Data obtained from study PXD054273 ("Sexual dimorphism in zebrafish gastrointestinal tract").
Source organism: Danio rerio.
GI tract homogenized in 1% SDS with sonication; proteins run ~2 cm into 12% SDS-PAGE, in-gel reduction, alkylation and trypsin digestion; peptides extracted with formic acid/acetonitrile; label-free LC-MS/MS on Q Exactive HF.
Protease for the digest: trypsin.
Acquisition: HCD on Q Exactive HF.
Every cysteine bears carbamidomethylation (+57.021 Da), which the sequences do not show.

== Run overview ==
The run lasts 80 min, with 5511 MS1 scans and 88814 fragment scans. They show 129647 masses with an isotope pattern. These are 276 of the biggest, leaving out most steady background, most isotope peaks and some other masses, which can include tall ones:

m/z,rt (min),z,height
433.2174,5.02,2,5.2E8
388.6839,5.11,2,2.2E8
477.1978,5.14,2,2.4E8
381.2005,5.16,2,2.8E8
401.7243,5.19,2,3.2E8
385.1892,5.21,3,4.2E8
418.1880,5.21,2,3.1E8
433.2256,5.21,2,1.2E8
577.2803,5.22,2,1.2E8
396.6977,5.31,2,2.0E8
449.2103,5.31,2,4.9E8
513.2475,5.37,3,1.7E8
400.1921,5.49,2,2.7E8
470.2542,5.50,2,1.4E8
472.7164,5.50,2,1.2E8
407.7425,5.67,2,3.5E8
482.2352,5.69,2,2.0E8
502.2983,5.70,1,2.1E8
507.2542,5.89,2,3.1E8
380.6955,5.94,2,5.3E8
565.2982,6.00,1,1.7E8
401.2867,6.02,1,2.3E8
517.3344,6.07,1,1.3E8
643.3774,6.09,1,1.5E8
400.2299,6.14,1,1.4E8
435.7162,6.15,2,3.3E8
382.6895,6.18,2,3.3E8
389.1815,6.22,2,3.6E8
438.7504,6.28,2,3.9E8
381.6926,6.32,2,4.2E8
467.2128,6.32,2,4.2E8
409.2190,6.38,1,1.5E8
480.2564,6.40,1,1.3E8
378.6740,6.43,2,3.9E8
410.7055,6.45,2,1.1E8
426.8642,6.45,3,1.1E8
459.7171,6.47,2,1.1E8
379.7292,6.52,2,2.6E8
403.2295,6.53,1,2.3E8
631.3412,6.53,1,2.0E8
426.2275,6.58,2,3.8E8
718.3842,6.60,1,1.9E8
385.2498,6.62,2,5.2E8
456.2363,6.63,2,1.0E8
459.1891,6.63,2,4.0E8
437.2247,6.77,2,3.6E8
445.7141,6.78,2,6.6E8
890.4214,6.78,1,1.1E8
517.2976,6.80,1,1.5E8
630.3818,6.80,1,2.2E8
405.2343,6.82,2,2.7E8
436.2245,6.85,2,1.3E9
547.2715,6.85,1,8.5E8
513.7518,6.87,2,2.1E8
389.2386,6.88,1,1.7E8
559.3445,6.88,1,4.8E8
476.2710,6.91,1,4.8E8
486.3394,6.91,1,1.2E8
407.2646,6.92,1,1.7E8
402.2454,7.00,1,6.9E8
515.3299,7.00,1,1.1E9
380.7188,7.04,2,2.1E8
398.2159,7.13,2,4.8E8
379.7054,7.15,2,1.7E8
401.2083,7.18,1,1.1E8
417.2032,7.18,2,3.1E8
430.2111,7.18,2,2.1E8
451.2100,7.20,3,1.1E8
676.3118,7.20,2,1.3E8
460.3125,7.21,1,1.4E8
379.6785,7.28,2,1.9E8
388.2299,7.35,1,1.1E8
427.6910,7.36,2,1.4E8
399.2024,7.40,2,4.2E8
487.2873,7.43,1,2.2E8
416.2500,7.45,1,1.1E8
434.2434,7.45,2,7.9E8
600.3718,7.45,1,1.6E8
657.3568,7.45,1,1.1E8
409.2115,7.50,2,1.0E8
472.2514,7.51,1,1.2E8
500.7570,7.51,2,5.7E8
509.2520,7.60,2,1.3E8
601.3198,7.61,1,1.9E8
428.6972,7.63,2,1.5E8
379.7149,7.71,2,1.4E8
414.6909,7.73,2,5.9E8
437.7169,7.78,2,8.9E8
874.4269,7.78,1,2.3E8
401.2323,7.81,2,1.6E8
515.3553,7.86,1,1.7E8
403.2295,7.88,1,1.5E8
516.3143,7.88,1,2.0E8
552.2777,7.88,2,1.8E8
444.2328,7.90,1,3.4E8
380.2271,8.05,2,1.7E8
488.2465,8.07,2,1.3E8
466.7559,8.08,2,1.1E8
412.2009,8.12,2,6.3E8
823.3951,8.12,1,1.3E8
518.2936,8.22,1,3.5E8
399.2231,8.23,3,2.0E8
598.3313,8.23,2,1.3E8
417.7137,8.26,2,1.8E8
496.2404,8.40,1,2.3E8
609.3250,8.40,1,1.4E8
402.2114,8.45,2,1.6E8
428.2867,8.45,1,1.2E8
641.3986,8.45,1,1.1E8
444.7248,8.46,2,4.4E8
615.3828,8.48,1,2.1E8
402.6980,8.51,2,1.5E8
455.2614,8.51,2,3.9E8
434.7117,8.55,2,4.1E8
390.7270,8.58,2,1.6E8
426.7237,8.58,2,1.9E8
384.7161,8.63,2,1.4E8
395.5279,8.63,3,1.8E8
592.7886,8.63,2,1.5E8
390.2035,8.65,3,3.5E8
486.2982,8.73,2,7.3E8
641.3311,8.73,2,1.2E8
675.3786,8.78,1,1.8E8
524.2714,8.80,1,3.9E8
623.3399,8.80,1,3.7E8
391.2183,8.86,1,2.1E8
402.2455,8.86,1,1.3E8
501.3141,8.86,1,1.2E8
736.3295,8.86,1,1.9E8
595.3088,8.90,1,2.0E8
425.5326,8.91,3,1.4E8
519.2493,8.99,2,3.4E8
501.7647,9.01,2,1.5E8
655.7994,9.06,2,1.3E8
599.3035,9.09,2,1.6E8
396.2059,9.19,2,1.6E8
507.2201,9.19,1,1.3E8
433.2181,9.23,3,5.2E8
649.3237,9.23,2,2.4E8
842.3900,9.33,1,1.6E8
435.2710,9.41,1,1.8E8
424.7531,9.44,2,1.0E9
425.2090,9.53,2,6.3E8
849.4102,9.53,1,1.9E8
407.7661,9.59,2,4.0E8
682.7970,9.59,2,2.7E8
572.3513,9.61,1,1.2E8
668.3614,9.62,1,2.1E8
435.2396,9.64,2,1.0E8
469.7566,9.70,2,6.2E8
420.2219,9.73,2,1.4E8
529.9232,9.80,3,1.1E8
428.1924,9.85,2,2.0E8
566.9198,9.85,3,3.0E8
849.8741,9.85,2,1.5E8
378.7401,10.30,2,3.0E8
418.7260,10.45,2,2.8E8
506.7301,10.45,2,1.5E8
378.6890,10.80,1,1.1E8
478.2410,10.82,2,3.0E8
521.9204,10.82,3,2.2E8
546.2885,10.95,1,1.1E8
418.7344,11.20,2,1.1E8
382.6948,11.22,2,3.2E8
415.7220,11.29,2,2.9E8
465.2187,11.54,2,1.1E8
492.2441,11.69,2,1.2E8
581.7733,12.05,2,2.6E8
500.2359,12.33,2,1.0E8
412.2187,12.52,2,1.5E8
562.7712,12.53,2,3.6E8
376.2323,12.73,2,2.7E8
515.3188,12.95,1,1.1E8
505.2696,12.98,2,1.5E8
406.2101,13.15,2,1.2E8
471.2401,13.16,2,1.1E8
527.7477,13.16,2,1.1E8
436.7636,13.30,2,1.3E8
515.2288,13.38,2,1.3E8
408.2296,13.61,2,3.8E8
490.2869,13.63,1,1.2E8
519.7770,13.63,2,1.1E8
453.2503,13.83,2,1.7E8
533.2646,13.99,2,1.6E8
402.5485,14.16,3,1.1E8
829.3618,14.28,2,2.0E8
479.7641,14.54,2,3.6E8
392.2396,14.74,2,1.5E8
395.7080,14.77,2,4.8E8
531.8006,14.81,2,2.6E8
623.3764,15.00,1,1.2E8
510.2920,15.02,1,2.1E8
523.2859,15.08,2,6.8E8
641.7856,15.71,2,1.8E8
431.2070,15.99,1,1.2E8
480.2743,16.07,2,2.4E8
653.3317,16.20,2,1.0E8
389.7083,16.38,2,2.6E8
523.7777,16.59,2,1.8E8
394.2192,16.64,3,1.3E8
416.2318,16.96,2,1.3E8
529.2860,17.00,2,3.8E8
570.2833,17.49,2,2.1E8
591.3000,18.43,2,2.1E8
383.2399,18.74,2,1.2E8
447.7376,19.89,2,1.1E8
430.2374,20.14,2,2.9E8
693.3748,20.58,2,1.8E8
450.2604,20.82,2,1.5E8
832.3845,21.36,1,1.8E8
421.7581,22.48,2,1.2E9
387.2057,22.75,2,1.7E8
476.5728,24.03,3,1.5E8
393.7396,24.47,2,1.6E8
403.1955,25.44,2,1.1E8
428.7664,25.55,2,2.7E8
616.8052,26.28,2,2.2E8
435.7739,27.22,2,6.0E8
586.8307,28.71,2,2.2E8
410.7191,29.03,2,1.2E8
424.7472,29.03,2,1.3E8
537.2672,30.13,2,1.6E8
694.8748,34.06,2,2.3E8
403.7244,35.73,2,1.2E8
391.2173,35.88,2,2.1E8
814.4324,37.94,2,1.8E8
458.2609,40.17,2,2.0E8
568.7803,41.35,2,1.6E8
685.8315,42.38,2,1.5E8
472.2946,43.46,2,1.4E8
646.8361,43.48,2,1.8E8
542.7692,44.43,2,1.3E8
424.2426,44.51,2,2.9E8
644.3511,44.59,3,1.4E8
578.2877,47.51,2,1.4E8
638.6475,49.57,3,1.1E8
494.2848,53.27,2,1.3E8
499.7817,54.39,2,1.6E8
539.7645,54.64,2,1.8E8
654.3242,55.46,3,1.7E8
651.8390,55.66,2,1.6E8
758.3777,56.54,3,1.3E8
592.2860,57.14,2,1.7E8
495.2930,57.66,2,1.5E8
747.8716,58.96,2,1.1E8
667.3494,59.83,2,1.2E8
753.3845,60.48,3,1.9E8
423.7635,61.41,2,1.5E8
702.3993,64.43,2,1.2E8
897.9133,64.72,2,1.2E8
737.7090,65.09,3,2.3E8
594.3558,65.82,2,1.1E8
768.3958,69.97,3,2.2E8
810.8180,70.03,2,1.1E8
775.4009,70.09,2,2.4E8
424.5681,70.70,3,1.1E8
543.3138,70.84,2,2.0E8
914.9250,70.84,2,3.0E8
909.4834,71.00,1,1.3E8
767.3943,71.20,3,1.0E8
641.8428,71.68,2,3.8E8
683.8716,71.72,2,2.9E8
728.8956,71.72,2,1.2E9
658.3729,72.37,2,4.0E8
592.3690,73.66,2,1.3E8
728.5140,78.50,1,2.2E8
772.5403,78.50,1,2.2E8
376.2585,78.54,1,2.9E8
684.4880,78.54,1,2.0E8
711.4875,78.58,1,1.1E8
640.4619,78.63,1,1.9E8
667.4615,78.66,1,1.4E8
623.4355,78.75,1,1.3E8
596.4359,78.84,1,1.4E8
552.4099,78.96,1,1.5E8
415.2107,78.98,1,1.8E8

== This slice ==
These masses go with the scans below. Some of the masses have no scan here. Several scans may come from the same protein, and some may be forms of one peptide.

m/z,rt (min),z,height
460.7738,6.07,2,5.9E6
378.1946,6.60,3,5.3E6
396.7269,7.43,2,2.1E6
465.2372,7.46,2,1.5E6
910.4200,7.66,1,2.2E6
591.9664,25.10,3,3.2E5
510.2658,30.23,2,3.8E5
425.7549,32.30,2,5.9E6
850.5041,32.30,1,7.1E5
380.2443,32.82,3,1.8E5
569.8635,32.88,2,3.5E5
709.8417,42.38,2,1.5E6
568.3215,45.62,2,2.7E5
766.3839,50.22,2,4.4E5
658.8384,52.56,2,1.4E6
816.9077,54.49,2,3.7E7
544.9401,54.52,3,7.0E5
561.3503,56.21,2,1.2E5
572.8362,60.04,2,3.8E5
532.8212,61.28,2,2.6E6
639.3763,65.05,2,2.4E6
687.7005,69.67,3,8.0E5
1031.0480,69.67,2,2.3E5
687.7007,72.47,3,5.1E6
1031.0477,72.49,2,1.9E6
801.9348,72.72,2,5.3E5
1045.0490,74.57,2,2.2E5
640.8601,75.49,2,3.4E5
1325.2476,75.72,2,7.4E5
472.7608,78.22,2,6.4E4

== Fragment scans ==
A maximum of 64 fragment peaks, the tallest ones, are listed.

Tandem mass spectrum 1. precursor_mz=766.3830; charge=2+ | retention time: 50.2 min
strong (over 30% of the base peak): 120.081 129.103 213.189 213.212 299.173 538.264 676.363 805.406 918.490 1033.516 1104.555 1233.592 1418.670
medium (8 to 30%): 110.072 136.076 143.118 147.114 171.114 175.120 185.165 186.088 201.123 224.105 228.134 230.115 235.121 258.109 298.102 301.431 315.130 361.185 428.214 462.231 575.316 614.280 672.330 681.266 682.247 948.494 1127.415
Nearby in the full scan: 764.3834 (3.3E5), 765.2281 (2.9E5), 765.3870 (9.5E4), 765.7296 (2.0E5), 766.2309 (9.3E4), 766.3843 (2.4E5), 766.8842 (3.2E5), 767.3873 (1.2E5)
Match: IGQEADIETLTGER, high, 99%
From: Fatty acid binding protein 1-B.1 (fabp1b.1, Q4VBT1)
Fragment ions: 143.118 a2, 171.114 b2, 175.120 y1, 186.088 int(GQ), 230.115 int(QE-CO), 258.109 int(QE), 299.173 b3, 315.130 int(GQE), 361.185 y3, 428.214 b4, 462.231 y4, 575.316 y5, 614.280 b6, 672.330 y12-H2O^2+, 676.363 y6, 805.406 y7, 918.490 y8, 1033.516 y9, 1104.555 y10, 1233.592 y11, 1418.670 y13

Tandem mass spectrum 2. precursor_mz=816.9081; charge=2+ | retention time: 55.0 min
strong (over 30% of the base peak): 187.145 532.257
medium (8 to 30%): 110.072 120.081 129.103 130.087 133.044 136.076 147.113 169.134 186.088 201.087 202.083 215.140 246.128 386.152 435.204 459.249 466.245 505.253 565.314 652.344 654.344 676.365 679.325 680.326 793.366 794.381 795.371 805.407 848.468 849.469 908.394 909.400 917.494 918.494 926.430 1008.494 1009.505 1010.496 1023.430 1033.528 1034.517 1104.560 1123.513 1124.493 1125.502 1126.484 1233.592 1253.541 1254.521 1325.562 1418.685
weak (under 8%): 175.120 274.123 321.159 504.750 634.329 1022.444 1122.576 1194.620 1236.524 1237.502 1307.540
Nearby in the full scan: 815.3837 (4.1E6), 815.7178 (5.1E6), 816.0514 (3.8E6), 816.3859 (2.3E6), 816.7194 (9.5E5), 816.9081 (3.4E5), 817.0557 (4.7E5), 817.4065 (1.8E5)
Relative to scan 1, this peptide measures about 101.05 Da heavier. Shared peaks include scan 1's y1, y6, y7, y8, y9, y10, y11 and y13.
Match: TIGQEADIETLTGER, high, 99%
From: Fatty acid binding protein 1-B.1 (fabp1b.1, Q4VBT1)
Fragment ions: 175.120 y1, 187.145 a2, 215.140 b2, 676.365 y6, 805.407 y7, 918.494 y8, 1033.528 y9, 1104.560 y10, 1233.592 y11, 1418.685 y13

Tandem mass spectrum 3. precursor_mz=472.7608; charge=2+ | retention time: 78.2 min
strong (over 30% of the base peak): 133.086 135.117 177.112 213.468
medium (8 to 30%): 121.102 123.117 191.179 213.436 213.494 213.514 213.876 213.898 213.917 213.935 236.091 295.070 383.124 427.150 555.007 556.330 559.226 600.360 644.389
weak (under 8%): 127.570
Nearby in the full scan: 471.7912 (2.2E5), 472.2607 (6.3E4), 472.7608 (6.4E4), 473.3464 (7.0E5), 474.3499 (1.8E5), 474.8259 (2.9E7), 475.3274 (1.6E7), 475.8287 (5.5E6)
Match: WNMPRLK, low, 50%
From: Metabotropic glutamate receptor 1 (grm1a, A0A2R9YJL7), if the peptide is right
Fragment ions: 644.389 y5

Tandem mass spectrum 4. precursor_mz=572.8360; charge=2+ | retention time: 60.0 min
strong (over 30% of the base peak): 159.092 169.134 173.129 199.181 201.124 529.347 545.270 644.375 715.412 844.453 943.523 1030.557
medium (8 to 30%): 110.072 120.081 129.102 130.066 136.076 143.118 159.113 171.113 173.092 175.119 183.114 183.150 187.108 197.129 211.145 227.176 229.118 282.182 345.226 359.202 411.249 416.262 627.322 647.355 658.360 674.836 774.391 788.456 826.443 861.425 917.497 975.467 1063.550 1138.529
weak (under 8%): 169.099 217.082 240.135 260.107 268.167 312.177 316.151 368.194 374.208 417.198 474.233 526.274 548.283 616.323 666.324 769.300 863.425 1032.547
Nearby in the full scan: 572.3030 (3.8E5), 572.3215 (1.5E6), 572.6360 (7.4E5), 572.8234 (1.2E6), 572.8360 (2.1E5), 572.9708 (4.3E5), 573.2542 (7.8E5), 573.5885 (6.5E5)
Match: no reliable match

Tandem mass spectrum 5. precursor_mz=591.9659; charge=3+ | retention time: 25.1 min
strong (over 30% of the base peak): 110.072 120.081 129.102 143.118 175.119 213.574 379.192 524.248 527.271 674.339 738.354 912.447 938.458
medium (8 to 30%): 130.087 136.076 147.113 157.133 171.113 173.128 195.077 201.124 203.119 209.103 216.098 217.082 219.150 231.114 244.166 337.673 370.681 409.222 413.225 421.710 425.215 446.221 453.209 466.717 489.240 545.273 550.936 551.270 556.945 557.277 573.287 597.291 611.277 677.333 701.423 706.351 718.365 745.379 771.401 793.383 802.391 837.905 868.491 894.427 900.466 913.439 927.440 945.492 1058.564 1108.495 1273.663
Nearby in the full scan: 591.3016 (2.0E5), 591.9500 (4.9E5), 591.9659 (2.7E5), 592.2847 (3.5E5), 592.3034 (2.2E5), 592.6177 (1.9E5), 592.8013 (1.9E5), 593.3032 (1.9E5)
Match: VANSESQIEDIKDTPK, high, 99%
From: Cerebellin-4-like (si:ch211-142d6.2, E7FG60)
Fragment ions: 129.102 y1-H2O, 130.087 y1-NH3, 143.118 a2, 147.113 y1, 171.113 b2, 244.166 y2, 701.423 y6, 706.351 b13-H2O^2+, 745.379 y13^2+, 793.383 y14-H2O^2+, 802.391 y14^2+, 837.905 y15^2+, 945.492 y8, 1058.564 y9, 1273.663 y11

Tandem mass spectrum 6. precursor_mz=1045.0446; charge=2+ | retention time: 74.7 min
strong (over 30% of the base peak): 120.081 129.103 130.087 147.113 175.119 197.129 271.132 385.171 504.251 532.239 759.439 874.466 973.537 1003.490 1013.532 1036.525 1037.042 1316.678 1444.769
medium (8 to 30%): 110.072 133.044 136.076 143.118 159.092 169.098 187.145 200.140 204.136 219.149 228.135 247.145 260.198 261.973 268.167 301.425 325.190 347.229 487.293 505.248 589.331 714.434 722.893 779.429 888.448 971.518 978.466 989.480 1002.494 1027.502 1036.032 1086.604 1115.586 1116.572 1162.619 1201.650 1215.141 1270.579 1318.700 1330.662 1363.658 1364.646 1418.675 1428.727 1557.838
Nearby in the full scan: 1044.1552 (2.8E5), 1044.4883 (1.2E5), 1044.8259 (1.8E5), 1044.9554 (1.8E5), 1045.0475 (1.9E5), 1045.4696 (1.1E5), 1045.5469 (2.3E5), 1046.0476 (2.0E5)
Match: [Formyl]-IENFIKDDLVDGLNQSIK, fairly high, 90%
From: Tetraspanin (zgc:64051, Q7T376)
Fragment ions: 120.081 F immonium, 129.103 y1-H2O, 130.087 y1-NH3, 147.113 y1, 200.140 int(LN-CO), 228.135 int(LN), 260.198 y2, 271.132 b2, 347.229 y3, 385.171 b3, 504.251 a4, 532.239 b4, 589.331 y5, 722.893 y13^2+, 759.439 y7, 779.429 y14^2+, 874.466 y8, 888.448 b7, 973.537 y9, 1003.490 b8, 1036.032 precursor-H2O^2+, 1036.525 precursor-NH3^2+, 1086.604 y10, 1116.572 b9, 1201.650 y11, 1316.678 y12, 1330.662 b11, 1444.769 y13, 1557.838 y14

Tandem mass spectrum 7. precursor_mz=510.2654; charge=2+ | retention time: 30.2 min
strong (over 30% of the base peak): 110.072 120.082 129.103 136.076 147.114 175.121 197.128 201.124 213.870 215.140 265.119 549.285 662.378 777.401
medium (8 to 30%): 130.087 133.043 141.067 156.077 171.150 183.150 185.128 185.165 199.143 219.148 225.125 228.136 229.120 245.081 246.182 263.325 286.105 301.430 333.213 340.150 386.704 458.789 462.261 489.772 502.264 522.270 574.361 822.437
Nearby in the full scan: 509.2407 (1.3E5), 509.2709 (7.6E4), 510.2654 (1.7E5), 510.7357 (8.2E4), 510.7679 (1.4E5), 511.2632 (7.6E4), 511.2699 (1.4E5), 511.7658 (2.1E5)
Match: ELDLSESVK, high, 99%
From: Putative lipid scramblase CLPTM1 (clptm1, Q6DEL2)
Fragment ions: 129.103 y1-H2O, 130.087 y1-NH3, 147.114 y1, 215.140 a2, 225.125 b2-H2O, 246.182 y2, 333.213 y3, 340.150 b3-H2O, 462.261 y4, 549.285 y5, 662.378 y6, 777.401 y7

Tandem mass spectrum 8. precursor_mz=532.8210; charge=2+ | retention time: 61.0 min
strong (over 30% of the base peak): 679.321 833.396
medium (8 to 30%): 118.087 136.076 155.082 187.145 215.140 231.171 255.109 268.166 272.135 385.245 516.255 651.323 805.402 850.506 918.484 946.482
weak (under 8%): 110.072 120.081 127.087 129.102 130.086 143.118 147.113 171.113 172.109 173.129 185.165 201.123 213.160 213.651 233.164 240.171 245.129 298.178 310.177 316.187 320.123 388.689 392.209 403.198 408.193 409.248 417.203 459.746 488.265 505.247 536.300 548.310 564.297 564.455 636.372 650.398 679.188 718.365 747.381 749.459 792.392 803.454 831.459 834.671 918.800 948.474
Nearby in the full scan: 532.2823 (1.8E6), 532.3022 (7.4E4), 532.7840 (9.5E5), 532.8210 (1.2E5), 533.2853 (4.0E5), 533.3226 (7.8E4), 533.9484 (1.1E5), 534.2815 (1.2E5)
Match: TLTLGGLVYK, fairly high, 90%
From: Fatty acid binding protein 1-B.1 (fabp1b.1, Q4VBT1)
Fragment ions: 129.102 y1-H2O, 130.086 y1-NH3, 136.076 Y immonium, 147.113 y1, 187.145 a2, 215.140 b2, 298.178 b3-H2O, 310.177 y2, 316.187 b3, 409.248 y3, 636.372 y6, 749.459 y7, 850.506 y8

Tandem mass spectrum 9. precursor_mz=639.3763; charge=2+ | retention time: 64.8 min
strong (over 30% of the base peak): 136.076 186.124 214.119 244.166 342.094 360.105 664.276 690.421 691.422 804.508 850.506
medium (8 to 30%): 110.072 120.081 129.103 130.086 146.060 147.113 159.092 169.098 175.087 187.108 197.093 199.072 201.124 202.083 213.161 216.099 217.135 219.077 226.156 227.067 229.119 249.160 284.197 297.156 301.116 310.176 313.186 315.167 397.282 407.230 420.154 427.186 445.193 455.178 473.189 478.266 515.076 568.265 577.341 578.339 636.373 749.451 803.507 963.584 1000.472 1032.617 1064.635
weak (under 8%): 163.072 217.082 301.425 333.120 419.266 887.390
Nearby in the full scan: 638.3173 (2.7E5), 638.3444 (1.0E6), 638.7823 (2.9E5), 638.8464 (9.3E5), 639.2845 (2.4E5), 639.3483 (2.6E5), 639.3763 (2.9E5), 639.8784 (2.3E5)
Against scan 8, the neutral mass is about 213.11 Da heavier. The peaks in common include scan 8's y1, y2, y6, y7 and y8.
Match: VNTLTLGGLVYK, high, 99%
From: Fatty acid binding protein 1-B.1 (fabp1b.1, Q4VBT1)
Fragment ions: 129.103 y1-H2O, 130.086 y1-NH3, 136.076 Y immonium, 147.113 y1, 186.124 a2, 197.093 b2-NH3, 214.119 b2, 297.156 b3-H2O, 310.176 y2, 315.167 b3, 636.373 y6, 749.451 y7, 850.506 y8, 963.584 y9, 1064.635 y10

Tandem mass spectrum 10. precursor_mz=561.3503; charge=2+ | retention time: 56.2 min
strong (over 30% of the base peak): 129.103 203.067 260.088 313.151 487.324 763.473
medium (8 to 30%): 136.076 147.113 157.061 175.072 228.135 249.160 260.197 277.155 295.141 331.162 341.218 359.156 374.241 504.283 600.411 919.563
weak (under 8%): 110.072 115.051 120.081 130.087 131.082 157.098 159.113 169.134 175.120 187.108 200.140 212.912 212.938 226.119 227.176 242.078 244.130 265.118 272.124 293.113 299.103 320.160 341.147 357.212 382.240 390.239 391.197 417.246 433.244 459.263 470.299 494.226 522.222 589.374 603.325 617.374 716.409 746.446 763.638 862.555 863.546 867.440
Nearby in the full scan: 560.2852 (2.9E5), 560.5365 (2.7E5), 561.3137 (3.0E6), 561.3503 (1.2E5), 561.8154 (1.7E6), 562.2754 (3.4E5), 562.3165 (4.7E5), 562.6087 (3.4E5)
Match: [Gln->pyro-Glu]-QAVELLKPIK, low, 45%
From: Tetratricopeptide repeat protein 38 (ttc38, A3KPN8), if the peptide is right
Fragment ions: 129.103 y1-H2O, 130.087 y1-NH3, 147.113 y1, 260.197 y2, 265.118 b3-NH3
Likely interfering peptide: SDGVYIINLK (2+, m/z 561.31): 203.067 b2, 260.088 b3, 359.156 b4, 374.241 y3, 487.324 y4, 522.222 b5, 600.411 y5, 763.473 y6, 919.563 y8

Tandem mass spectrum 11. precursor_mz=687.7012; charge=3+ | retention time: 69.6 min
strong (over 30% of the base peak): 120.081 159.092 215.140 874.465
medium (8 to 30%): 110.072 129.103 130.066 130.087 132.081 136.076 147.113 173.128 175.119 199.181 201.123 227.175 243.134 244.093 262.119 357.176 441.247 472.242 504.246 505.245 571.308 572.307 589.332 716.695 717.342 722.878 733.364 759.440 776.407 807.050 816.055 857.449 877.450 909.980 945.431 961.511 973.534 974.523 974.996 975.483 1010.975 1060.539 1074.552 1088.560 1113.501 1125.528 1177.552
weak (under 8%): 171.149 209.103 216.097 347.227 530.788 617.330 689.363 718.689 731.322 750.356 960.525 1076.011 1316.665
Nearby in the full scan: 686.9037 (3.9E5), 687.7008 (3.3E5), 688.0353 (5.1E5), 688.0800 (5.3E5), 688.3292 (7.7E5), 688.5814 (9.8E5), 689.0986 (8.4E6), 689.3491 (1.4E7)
Against scan 6, this peptide measures about 27.99 Da lighter. Shared peaks include scan 6's y1, y3, y5, y7, y8, y9, y12 and y13^2+. Moved by the same mass: that scan's b2 to 243.134, b3 to 357.176, b4 to 504.246, b8 to 975.483, b9 to 1088.560.
Match: IENFIKDDLVDGLNQSIK, high, 99%
From: Tetraspanin (zgc:64051, Q7T376)
Fragment ions: 120.081 F immonium, 129.103 y1-H2O, 130.087 y1-NH3, 147.113 y1, 173.128 int(SI-CO), 201.123 int(SI), 215.140 a2, 216.097 int(QS), 243.134 b2, 244.093 int(EN), 262.119 int(NF), 347.227 y3, 357.176 b3, 472.242 int(IKDD), 504.246 b4, 572.307 y5-NH3, 589.332 y5, 617.330 b5, 722.878 y13^2+, 759.440 y7, 857.449 y8-NH3, 874.465 y8, 909.980 y16^2+, 973.534 y9, 975.483 b8, 1088.560 b9, 1316.665 y12

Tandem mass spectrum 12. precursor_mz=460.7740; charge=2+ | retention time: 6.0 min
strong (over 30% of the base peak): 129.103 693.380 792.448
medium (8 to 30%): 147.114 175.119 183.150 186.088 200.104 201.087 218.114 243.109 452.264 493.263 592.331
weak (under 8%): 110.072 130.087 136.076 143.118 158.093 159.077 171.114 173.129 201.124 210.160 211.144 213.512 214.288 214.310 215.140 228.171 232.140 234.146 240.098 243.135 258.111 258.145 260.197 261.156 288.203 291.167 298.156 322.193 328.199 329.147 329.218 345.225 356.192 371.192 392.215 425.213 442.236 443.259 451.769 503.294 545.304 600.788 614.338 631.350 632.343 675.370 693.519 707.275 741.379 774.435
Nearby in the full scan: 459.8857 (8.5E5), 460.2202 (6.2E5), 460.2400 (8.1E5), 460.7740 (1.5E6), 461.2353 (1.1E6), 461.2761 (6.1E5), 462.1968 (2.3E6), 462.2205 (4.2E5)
Match: KVTVTTGSK, high, 99%
From: Fatty acid binding protein 1-B.1 (fabp1b.1, Q4VBT1)
Fragment ions: 129.103 y1-H2O, 130.087 y1-NH3, 147.114 y1, 210.160 b2-H2O, 211.144 b2-NH3, 228.171 b2, 234.146 y2, 291.167 y3, 329.218 b3, 392.215 y4, 451.769 precursor-H2O^2+, 452.264 precursor-NH3^2+, 493.263 y5, 592.331 y6, 675.370 y7-H2O, 693.380 y7, 774.435 b8, 792.448 y8

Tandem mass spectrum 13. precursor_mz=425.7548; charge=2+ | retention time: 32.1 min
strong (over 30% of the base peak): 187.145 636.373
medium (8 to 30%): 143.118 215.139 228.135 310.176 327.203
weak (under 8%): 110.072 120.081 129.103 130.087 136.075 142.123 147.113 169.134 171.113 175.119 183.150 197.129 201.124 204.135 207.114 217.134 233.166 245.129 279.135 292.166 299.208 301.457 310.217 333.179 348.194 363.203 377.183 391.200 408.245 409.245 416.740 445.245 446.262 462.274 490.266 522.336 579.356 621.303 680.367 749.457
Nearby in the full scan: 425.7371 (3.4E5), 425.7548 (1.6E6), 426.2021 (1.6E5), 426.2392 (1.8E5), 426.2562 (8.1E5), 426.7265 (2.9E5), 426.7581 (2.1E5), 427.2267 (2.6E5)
Relative to scan 8, the neutral mass is about 214.13 Da lighter. Recurring here: that scan's b2, y1, y2, y3, y6 and y7.
Match: TLGGLVYK, high, 99%
From: Fatty acid binding protein 1-B.1 (fabp1b.1, Q4VBT1)
Fragment ions: 129.103 y1-H2O, 130.087 y1-NH3, 136.075 Y immonium, 143.118 int(LG-CO), 147.113 y1, 171.113 int(LG), 187.145 a2, 197.129 b2-H2O, 215.139 b2, 228.135 int(LGG), 292.166 y2-H2O, 310.176 y2, 327.203 int(GGLV), 409.245 y3, 579.356 y5, 636.373 y6, 749.457 y7

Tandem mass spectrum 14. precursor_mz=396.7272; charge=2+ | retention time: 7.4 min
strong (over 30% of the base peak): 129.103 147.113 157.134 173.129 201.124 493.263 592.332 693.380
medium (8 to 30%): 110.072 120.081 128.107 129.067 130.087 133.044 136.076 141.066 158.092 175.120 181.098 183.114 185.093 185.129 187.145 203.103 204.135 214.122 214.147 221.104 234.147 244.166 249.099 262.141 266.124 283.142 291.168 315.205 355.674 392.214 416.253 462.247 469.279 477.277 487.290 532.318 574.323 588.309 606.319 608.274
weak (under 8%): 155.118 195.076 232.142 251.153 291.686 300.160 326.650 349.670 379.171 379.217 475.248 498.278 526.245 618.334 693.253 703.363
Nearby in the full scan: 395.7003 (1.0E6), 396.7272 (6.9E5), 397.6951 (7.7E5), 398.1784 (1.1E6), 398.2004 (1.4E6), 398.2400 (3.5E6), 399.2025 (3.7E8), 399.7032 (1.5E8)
Against scan 12, the neutral mass is about 128.09 Da lighter. The peaks in common include that scan's y1, y2, y3, y4, y5, y6 and y7. Shifted by that mass: that scan's b3 to 201.124 (b2 here).
Match: VTVTTGSK, high, 99%
From: Fatty acid binding protein 1-B.1 (fabp1b.1, Q4VBT1)
Fragment ions: 129.103 y1-H2O, 130.087 y1-NH3, 147.113 y1, 173.129 a2, 183.114 b2-H2O, 185.093 int(TT-H2O), 201.124 b2, 203.103 int(TT), 234.147 y2, 291.168 y3, 392.214 y4, 475.248 y5-H2O, 493.263 y5, 574.323 y6-H2O, 592.332 y6, 693.380 y7

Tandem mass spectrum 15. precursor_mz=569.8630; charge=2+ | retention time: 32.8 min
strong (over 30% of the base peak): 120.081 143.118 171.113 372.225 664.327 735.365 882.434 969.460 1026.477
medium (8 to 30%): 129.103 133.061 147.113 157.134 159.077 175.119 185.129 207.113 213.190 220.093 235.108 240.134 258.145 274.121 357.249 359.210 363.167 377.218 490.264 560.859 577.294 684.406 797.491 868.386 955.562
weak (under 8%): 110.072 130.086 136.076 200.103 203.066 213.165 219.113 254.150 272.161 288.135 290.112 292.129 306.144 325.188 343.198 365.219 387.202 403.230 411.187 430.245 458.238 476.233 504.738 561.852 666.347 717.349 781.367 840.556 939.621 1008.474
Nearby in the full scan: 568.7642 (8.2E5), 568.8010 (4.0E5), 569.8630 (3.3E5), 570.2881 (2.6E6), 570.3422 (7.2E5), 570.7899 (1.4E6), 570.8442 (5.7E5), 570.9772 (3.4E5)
Match: QAVELLKPIK, fairly high, 90%
From: Tetratricopeptide repeat protein 38 (ttc38, A3KPN8)
Fragment ions: 129.103 y1-H2O, 130.086 y1-NH3, 147.113 y1, 200.103 b2, 357.249 y3, 411.187 b4-NH3, 560.859 precursor-H2O^2+, 840.556 y7, 939.621 y8

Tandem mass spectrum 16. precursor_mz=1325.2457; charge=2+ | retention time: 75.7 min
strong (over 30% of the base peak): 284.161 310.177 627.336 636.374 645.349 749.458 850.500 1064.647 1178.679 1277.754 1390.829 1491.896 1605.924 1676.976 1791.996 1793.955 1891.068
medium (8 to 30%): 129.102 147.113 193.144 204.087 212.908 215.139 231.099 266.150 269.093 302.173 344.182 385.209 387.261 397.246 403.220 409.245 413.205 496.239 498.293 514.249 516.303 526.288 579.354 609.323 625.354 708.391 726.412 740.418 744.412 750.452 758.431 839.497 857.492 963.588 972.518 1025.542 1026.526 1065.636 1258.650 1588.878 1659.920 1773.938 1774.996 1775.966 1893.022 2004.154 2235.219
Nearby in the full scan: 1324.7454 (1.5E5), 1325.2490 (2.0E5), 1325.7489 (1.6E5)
Match: ITSITELVDANTLVNTLTLGGLVYK with an M+1 precursor, high, 99%
From: Fatty acid binding protein 1-B.1 (fabp1b.1, Q4VBT1)
Fragment ions: 129.102 y1-H2O, 147.113 y1, 215.139 b2, 231.099 int(TE), 284.161 b3-H2O, 302.173 b3, 310.177 y2, 344.182 int(ITE), 397.246 b4-H2O, 403.220 int(TSIT), 409.245 y3, 498.293 b5-H2O, 516.303 b5, 579.354 y5, 627.336 b6-H2O, 636.374 y6, 645.349 b6, 740.418 b7-H2O, 749.458 y7, 758.431 b7, 839.497 b8-H2O, 850.500 y8, 857.492 b8, 963.588 y9, 972.518 b9, 1025.542 b10-H2O, 1064.647 y10, 1178.679 y11, 1258.650 b12, 1277.754 y12, 1390.829 y13, 1491.896 y14, 1588.878 y15-NH3, 1605.924 y15, 1659.920 y16-NH3, 1676.976 y16, 1791.996 y17, 1891.068 y18, 2004.154 y19

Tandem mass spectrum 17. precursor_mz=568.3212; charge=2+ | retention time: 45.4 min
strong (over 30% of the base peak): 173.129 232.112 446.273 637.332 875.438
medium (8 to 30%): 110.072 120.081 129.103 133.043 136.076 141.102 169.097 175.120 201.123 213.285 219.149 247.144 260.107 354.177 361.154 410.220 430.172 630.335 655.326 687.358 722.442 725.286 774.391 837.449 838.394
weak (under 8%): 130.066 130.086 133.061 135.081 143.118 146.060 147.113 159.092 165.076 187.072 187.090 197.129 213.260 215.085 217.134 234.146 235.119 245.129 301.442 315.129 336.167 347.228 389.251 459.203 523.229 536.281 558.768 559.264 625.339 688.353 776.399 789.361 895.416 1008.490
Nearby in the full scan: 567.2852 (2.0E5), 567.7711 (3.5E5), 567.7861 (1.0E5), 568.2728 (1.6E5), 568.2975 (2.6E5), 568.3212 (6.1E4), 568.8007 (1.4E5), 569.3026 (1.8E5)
Match: ADQVYIVLSK, fairly high, 90%
From: Cerebellin-4-like (si:ch211-142d6.2, E7FG60)
Fragment ions: 129.103 y1-H2O, 130.086 y1-NH3, 136.076 Y immonium, 147.113 y1, 187.072 b2, 234.146 y2, 315.129 b3, 347.228 y3, 722.442 y6

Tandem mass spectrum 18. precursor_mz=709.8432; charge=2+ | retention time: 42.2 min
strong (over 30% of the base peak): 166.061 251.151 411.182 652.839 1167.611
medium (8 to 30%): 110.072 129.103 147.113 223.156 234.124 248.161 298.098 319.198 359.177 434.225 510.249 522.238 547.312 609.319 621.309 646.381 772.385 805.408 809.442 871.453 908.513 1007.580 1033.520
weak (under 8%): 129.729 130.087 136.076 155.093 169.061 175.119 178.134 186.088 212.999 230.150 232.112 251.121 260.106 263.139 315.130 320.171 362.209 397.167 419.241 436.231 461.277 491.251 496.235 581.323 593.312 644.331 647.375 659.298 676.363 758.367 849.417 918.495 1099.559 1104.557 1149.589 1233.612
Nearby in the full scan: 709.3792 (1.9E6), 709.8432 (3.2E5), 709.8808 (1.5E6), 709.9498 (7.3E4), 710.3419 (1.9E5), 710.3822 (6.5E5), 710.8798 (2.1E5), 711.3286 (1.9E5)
Compared with scan 1, this peptide measures about 113.08 Da lighter. Shared peaks include that scan's y1, y6, y7, y8, y9 and y10. Shifted by that mass: scan 1's b3 to 186.088 (b2 here), b4 to 315.130 (b3 here).
Match: GQEADIETLTGER, fairly high, 90%
From: Fatty acid binding protein 1-B.1 (fabp1b.1, Q4VBT1)
Fragment ions: 169.061 b2-NH3, 175.119 y1, 186.088 b2, 315.130 b3, 676.363 y6, 805.408 y7, 918.495 y8, 1033.520 y9, 1104.557 y10

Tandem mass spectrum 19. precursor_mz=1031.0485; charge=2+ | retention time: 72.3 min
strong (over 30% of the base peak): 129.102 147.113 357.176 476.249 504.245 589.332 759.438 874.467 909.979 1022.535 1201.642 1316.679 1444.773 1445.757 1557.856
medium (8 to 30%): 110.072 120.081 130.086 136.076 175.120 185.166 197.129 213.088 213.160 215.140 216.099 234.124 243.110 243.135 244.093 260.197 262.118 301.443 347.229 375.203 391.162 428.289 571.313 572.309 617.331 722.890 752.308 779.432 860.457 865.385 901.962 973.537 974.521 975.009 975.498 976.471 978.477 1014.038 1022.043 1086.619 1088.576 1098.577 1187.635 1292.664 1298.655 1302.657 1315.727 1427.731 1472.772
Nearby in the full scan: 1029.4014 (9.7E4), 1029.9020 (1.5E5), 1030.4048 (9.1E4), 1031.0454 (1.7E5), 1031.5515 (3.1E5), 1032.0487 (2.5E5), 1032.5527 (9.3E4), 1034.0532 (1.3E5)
Same neutral mass as scan 11, in a different charge state, but 3 min later. The peaks in common include scan 11's y3, y5, y7, y8, y9, y12, y13^2+ and y16^2+.
Match: IENFIKDDLVDGLNQSIK, high, 99%
From: Tetraspanin (zgc:64051, Q7T376)
Fragment ions: 120.081 F immonium, 129.102 y1-H2O, 130.086 y1-NH3, 147.113 y1, 185.166 int(LV-CO), 213.160 int(LV), 215.140 a2, 216.099 int(QS), 234.124 int(NF-CO), 243.110 int(NQ), 243.135 b2, 244.093 int(EN), 260.197 y2, 262.118 int(NF), 347.229 y3, 357.176 b3, 375.203 int(NFI), 391.162 int(ENF), 476.249 a4, 504.245 b4, 571.313 y5-H2O, 572.309 y5-NH3, 589.332 y5, 617.331 b5, 722.890 y13^2+, 759.438 y7, 779.432 y14^2+, 860.457 b7, 874.467 y8, 909.979 y16^2+, 973.537 y9, 974.521 y17^2+, 1022.043 precursor-H2O^2+, 1022.535 precursor-NH3^2+, 1086.619 y10, 1088.576 b9, 1187.635 b10, 1201.642 y11, 1298.655 y12-H2O, 1302.657 b11, 1316.679 y12, 1427.731 y13-NH3, 1444.773 y13, 1472.772 b13, 1557.856 y14

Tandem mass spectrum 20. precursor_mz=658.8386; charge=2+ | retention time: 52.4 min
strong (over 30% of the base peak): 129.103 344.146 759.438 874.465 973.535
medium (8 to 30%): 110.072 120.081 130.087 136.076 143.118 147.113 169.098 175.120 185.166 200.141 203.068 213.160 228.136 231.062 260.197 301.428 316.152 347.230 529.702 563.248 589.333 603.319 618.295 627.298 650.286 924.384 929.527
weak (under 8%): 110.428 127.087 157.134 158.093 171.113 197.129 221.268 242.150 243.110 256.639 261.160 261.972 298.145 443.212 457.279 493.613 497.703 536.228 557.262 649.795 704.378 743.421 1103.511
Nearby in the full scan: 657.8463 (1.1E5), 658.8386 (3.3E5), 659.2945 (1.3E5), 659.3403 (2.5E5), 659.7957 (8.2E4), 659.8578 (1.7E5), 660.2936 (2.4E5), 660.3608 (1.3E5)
Against scan 11, this peptide measures about 744.42 Da lighter. The peaks in common include scan 11's y1, y3, y5, y7, y8 and y9. Moved by the same mass: that scan's b8 to 231.062 (b2 here), b9 to 344.146 (b3 here).
Match: DDLVDGLNQSIK, high, 99%
From: Tetraspanin (zgc:64051, Q7T376)
Fragment ions: 129.103 y1-H2O, 130.087 y1-NH3, 143.118 int(GL-CO), 147.113 y1, 171.113 int(GL), 185.166 int(LV-CO), 200.141 int(LN-CO), 203.068 a2, 213.160 int(LV), 228.136 int(LN), 231.062 b2, 243.110 int(NQ), 260.197 y2, 316.152 a3, 344.146 b3, 347.230 y3, 443.212 b4, 457.279 y4-H2O, 589.333 y5, 759.438 y7, 874.465 y8, 973.535 y9

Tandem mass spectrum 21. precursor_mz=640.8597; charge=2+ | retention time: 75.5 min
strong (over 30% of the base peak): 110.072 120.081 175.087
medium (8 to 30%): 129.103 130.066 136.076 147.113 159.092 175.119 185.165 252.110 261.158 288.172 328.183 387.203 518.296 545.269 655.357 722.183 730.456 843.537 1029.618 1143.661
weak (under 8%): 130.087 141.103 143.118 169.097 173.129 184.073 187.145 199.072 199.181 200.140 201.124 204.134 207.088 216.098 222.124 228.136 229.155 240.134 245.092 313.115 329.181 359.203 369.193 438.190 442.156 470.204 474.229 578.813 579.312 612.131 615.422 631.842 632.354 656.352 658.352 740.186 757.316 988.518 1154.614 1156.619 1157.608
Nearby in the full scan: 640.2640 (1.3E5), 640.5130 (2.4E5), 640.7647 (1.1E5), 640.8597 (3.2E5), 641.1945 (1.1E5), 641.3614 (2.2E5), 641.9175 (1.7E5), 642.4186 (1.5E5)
Match: HNWIDLILTR, high, 99%
From: Cerebellin-4-like (si:ch211-142d6.2, E7FG60)
Fragment ions: 110.072 H immonium, 159.092 W immonium, 175.119 y1, 252.110 b2, 438.190 b3, 615.422 y5, 632.354 precursor-NH3^2+, 730.456 y6, 843.537 y7, 988.518 b8-NH3, 1029.618 y8, 1143.661 y9

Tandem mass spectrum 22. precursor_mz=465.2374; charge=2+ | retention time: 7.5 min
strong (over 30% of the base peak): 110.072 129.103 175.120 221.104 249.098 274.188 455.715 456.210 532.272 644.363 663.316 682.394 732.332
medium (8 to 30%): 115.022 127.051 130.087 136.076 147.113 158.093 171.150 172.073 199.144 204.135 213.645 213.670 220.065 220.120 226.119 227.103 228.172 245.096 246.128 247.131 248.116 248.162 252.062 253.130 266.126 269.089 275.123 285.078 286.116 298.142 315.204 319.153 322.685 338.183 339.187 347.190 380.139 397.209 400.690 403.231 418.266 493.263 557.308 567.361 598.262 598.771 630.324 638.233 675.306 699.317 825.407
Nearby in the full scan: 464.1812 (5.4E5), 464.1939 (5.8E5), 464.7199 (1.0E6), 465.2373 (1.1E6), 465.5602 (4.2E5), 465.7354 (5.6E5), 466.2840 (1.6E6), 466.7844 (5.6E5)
Match: NGNPEAVTK, fairly high, 85%
From: Cerebellin-4-like (si:ch211-142d6.2, E7FG60)
Fragment ions: 129.103 y1-H2O, 130.087 y1-NH3, 147.113 y1, 172.073 b2, 248.162 y2, 269.089 b3-NH3, 286.116 b3, 322.685 y6^2+, 418.266 y4, 644.363 y6

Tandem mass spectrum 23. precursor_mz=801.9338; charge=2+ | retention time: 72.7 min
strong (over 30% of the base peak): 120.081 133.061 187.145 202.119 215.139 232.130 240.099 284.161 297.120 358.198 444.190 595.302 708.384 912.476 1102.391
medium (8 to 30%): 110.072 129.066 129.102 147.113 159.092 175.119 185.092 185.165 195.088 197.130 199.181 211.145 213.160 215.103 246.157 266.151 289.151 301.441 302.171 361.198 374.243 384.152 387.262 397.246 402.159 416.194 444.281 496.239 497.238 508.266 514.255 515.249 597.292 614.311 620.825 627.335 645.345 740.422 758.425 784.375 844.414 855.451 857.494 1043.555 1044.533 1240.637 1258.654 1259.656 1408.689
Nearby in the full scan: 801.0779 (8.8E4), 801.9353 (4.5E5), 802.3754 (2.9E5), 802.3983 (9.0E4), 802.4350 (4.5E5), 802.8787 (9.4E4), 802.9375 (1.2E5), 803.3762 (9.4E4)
Match: ITSITELVDANTLVN, high, 99%
From: Fatty acid binding protein 1-B.1 (fabp1b.1, Q4VBT1)
Fragment ions: 133.061 y1, 187.145 a2, 197.130 b2-H2O, 215.103 y2-NH3, 215.139 b2, 232.130 y2, 284.161 b3-H2O, 302.171 b3, 397.246 b4-H2O, 402.159 int(DANT), 614.311 y6-NH3, 627.335 b6-H2O, 645.345 b6, 740.422 b7-H2O, 758.425 b7, 857.494 b8, 1043.555 b10, 1240.637 b12-H2O, 1258.654 b12, 1259.656 b12 isotope

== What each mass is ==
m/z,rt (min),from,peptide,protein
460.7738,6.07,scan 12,KVTVTTGSK,fabp1b.1
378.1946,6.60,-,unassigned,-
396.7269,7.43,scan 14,VTVTTGSK,fabp1b.1
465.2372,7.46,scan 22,NGNPEAVTK,si:ch211-142d6.2
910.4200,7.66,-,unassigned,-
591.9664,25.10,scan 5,VANSESQIEDIKDTPK,si:ch211-142d6.2
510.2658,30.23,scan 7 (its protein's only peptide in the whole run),ELDLSESVK,clptm1 (rests on one peptide)
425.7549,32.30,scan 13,TLGGLVYK,fabp1b.1
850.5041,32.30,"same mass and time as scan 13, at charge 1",TLGGLVYK,fabp1b.1
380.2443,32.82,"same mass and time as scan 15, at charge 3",QAVELLKPIK,ttc38
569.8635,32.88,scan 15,QAVELLKPIK,ttc38
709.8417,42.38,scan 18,GQEADIETLTGER,fabp1b.1
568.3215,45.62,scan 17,ADQVYIVLSK,si:ch211-142d6.2
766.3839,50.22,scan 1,IGQEADIETLTGER,fabp1b.1
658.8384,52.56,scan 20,DDLVDGLNQSIK,Tetraspanin (Q7T376)
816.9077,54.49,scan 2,TIGQEADIETLTGER,fabp1b.1
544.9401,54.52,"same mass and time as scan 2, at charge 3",TIGQEADIETLTGER,fabp1b.1
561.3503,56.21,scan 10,[Gln->pyro-Glu]-QAVELLKPIK (only a guess),"ttc38, if the peptide is right"
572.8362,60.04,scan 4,unassigned,-
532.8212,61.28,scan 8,TLTLGGLVYK,fabp1b.1
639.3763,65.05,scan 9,VNTLTLGGLVYK,fabp1b.1
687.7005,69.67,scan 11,IENFIKDDLVDGLNQSIK,Tetraspanin (Q7T376)
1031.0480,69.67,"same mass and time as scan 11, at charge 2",IENFIKDDLVDGLNQSIK,Tetraspanin (Q7T376)
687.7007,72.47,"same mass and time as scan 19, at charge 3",IENFIKDDLVDGLNQSIK,Tetraspanin (Q7T376)
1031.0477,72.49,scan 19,IENFIKDDLVDGLNQSIK,Tetraspanin (Q7T376)
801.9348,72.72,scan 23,ITSITELVDANTLVN,fabp1b.1
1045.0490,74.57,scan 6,[Formyl]-IENFIKDDLVDGLNQSIK,Tetraspanin (Q7T376)
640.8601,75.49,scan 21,HNWIDLILTR,si:ch211-142d6.2
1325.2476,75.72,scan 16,ITSITELVDANTLVNTLTLGGLVYK with an M+1 precursor,fabp1b.1
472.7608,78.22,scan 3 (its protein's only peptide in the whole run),WNMPRLK (uncertain),"grm1a, if the peptide is right (rests on one peptide)"

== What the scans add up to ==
- Scans 1, 2, 8, 9, 12, 13, 14, 16, 18 and 23: 10 peptides of Fatty acid binding protein 1-B.1 (fabp1b.1, Q4VBT1). These scans cover residues 49-57, 64-78 and 97-121 of its 128 residues.
- Scans 5, 17, 21 and 22: 4 peptides of Cerebellin-4-like (si:ch211-142d6.2, E7FG60). These scans cover residues 69-84, 155-173 and 186-195 of its 216 residues.
- Scans 6, 11, 19 and 20: 2 peptides of Tetraspanin (zgc:64051, Q7T376). These scans cover residues 107-124 of its 221 residues.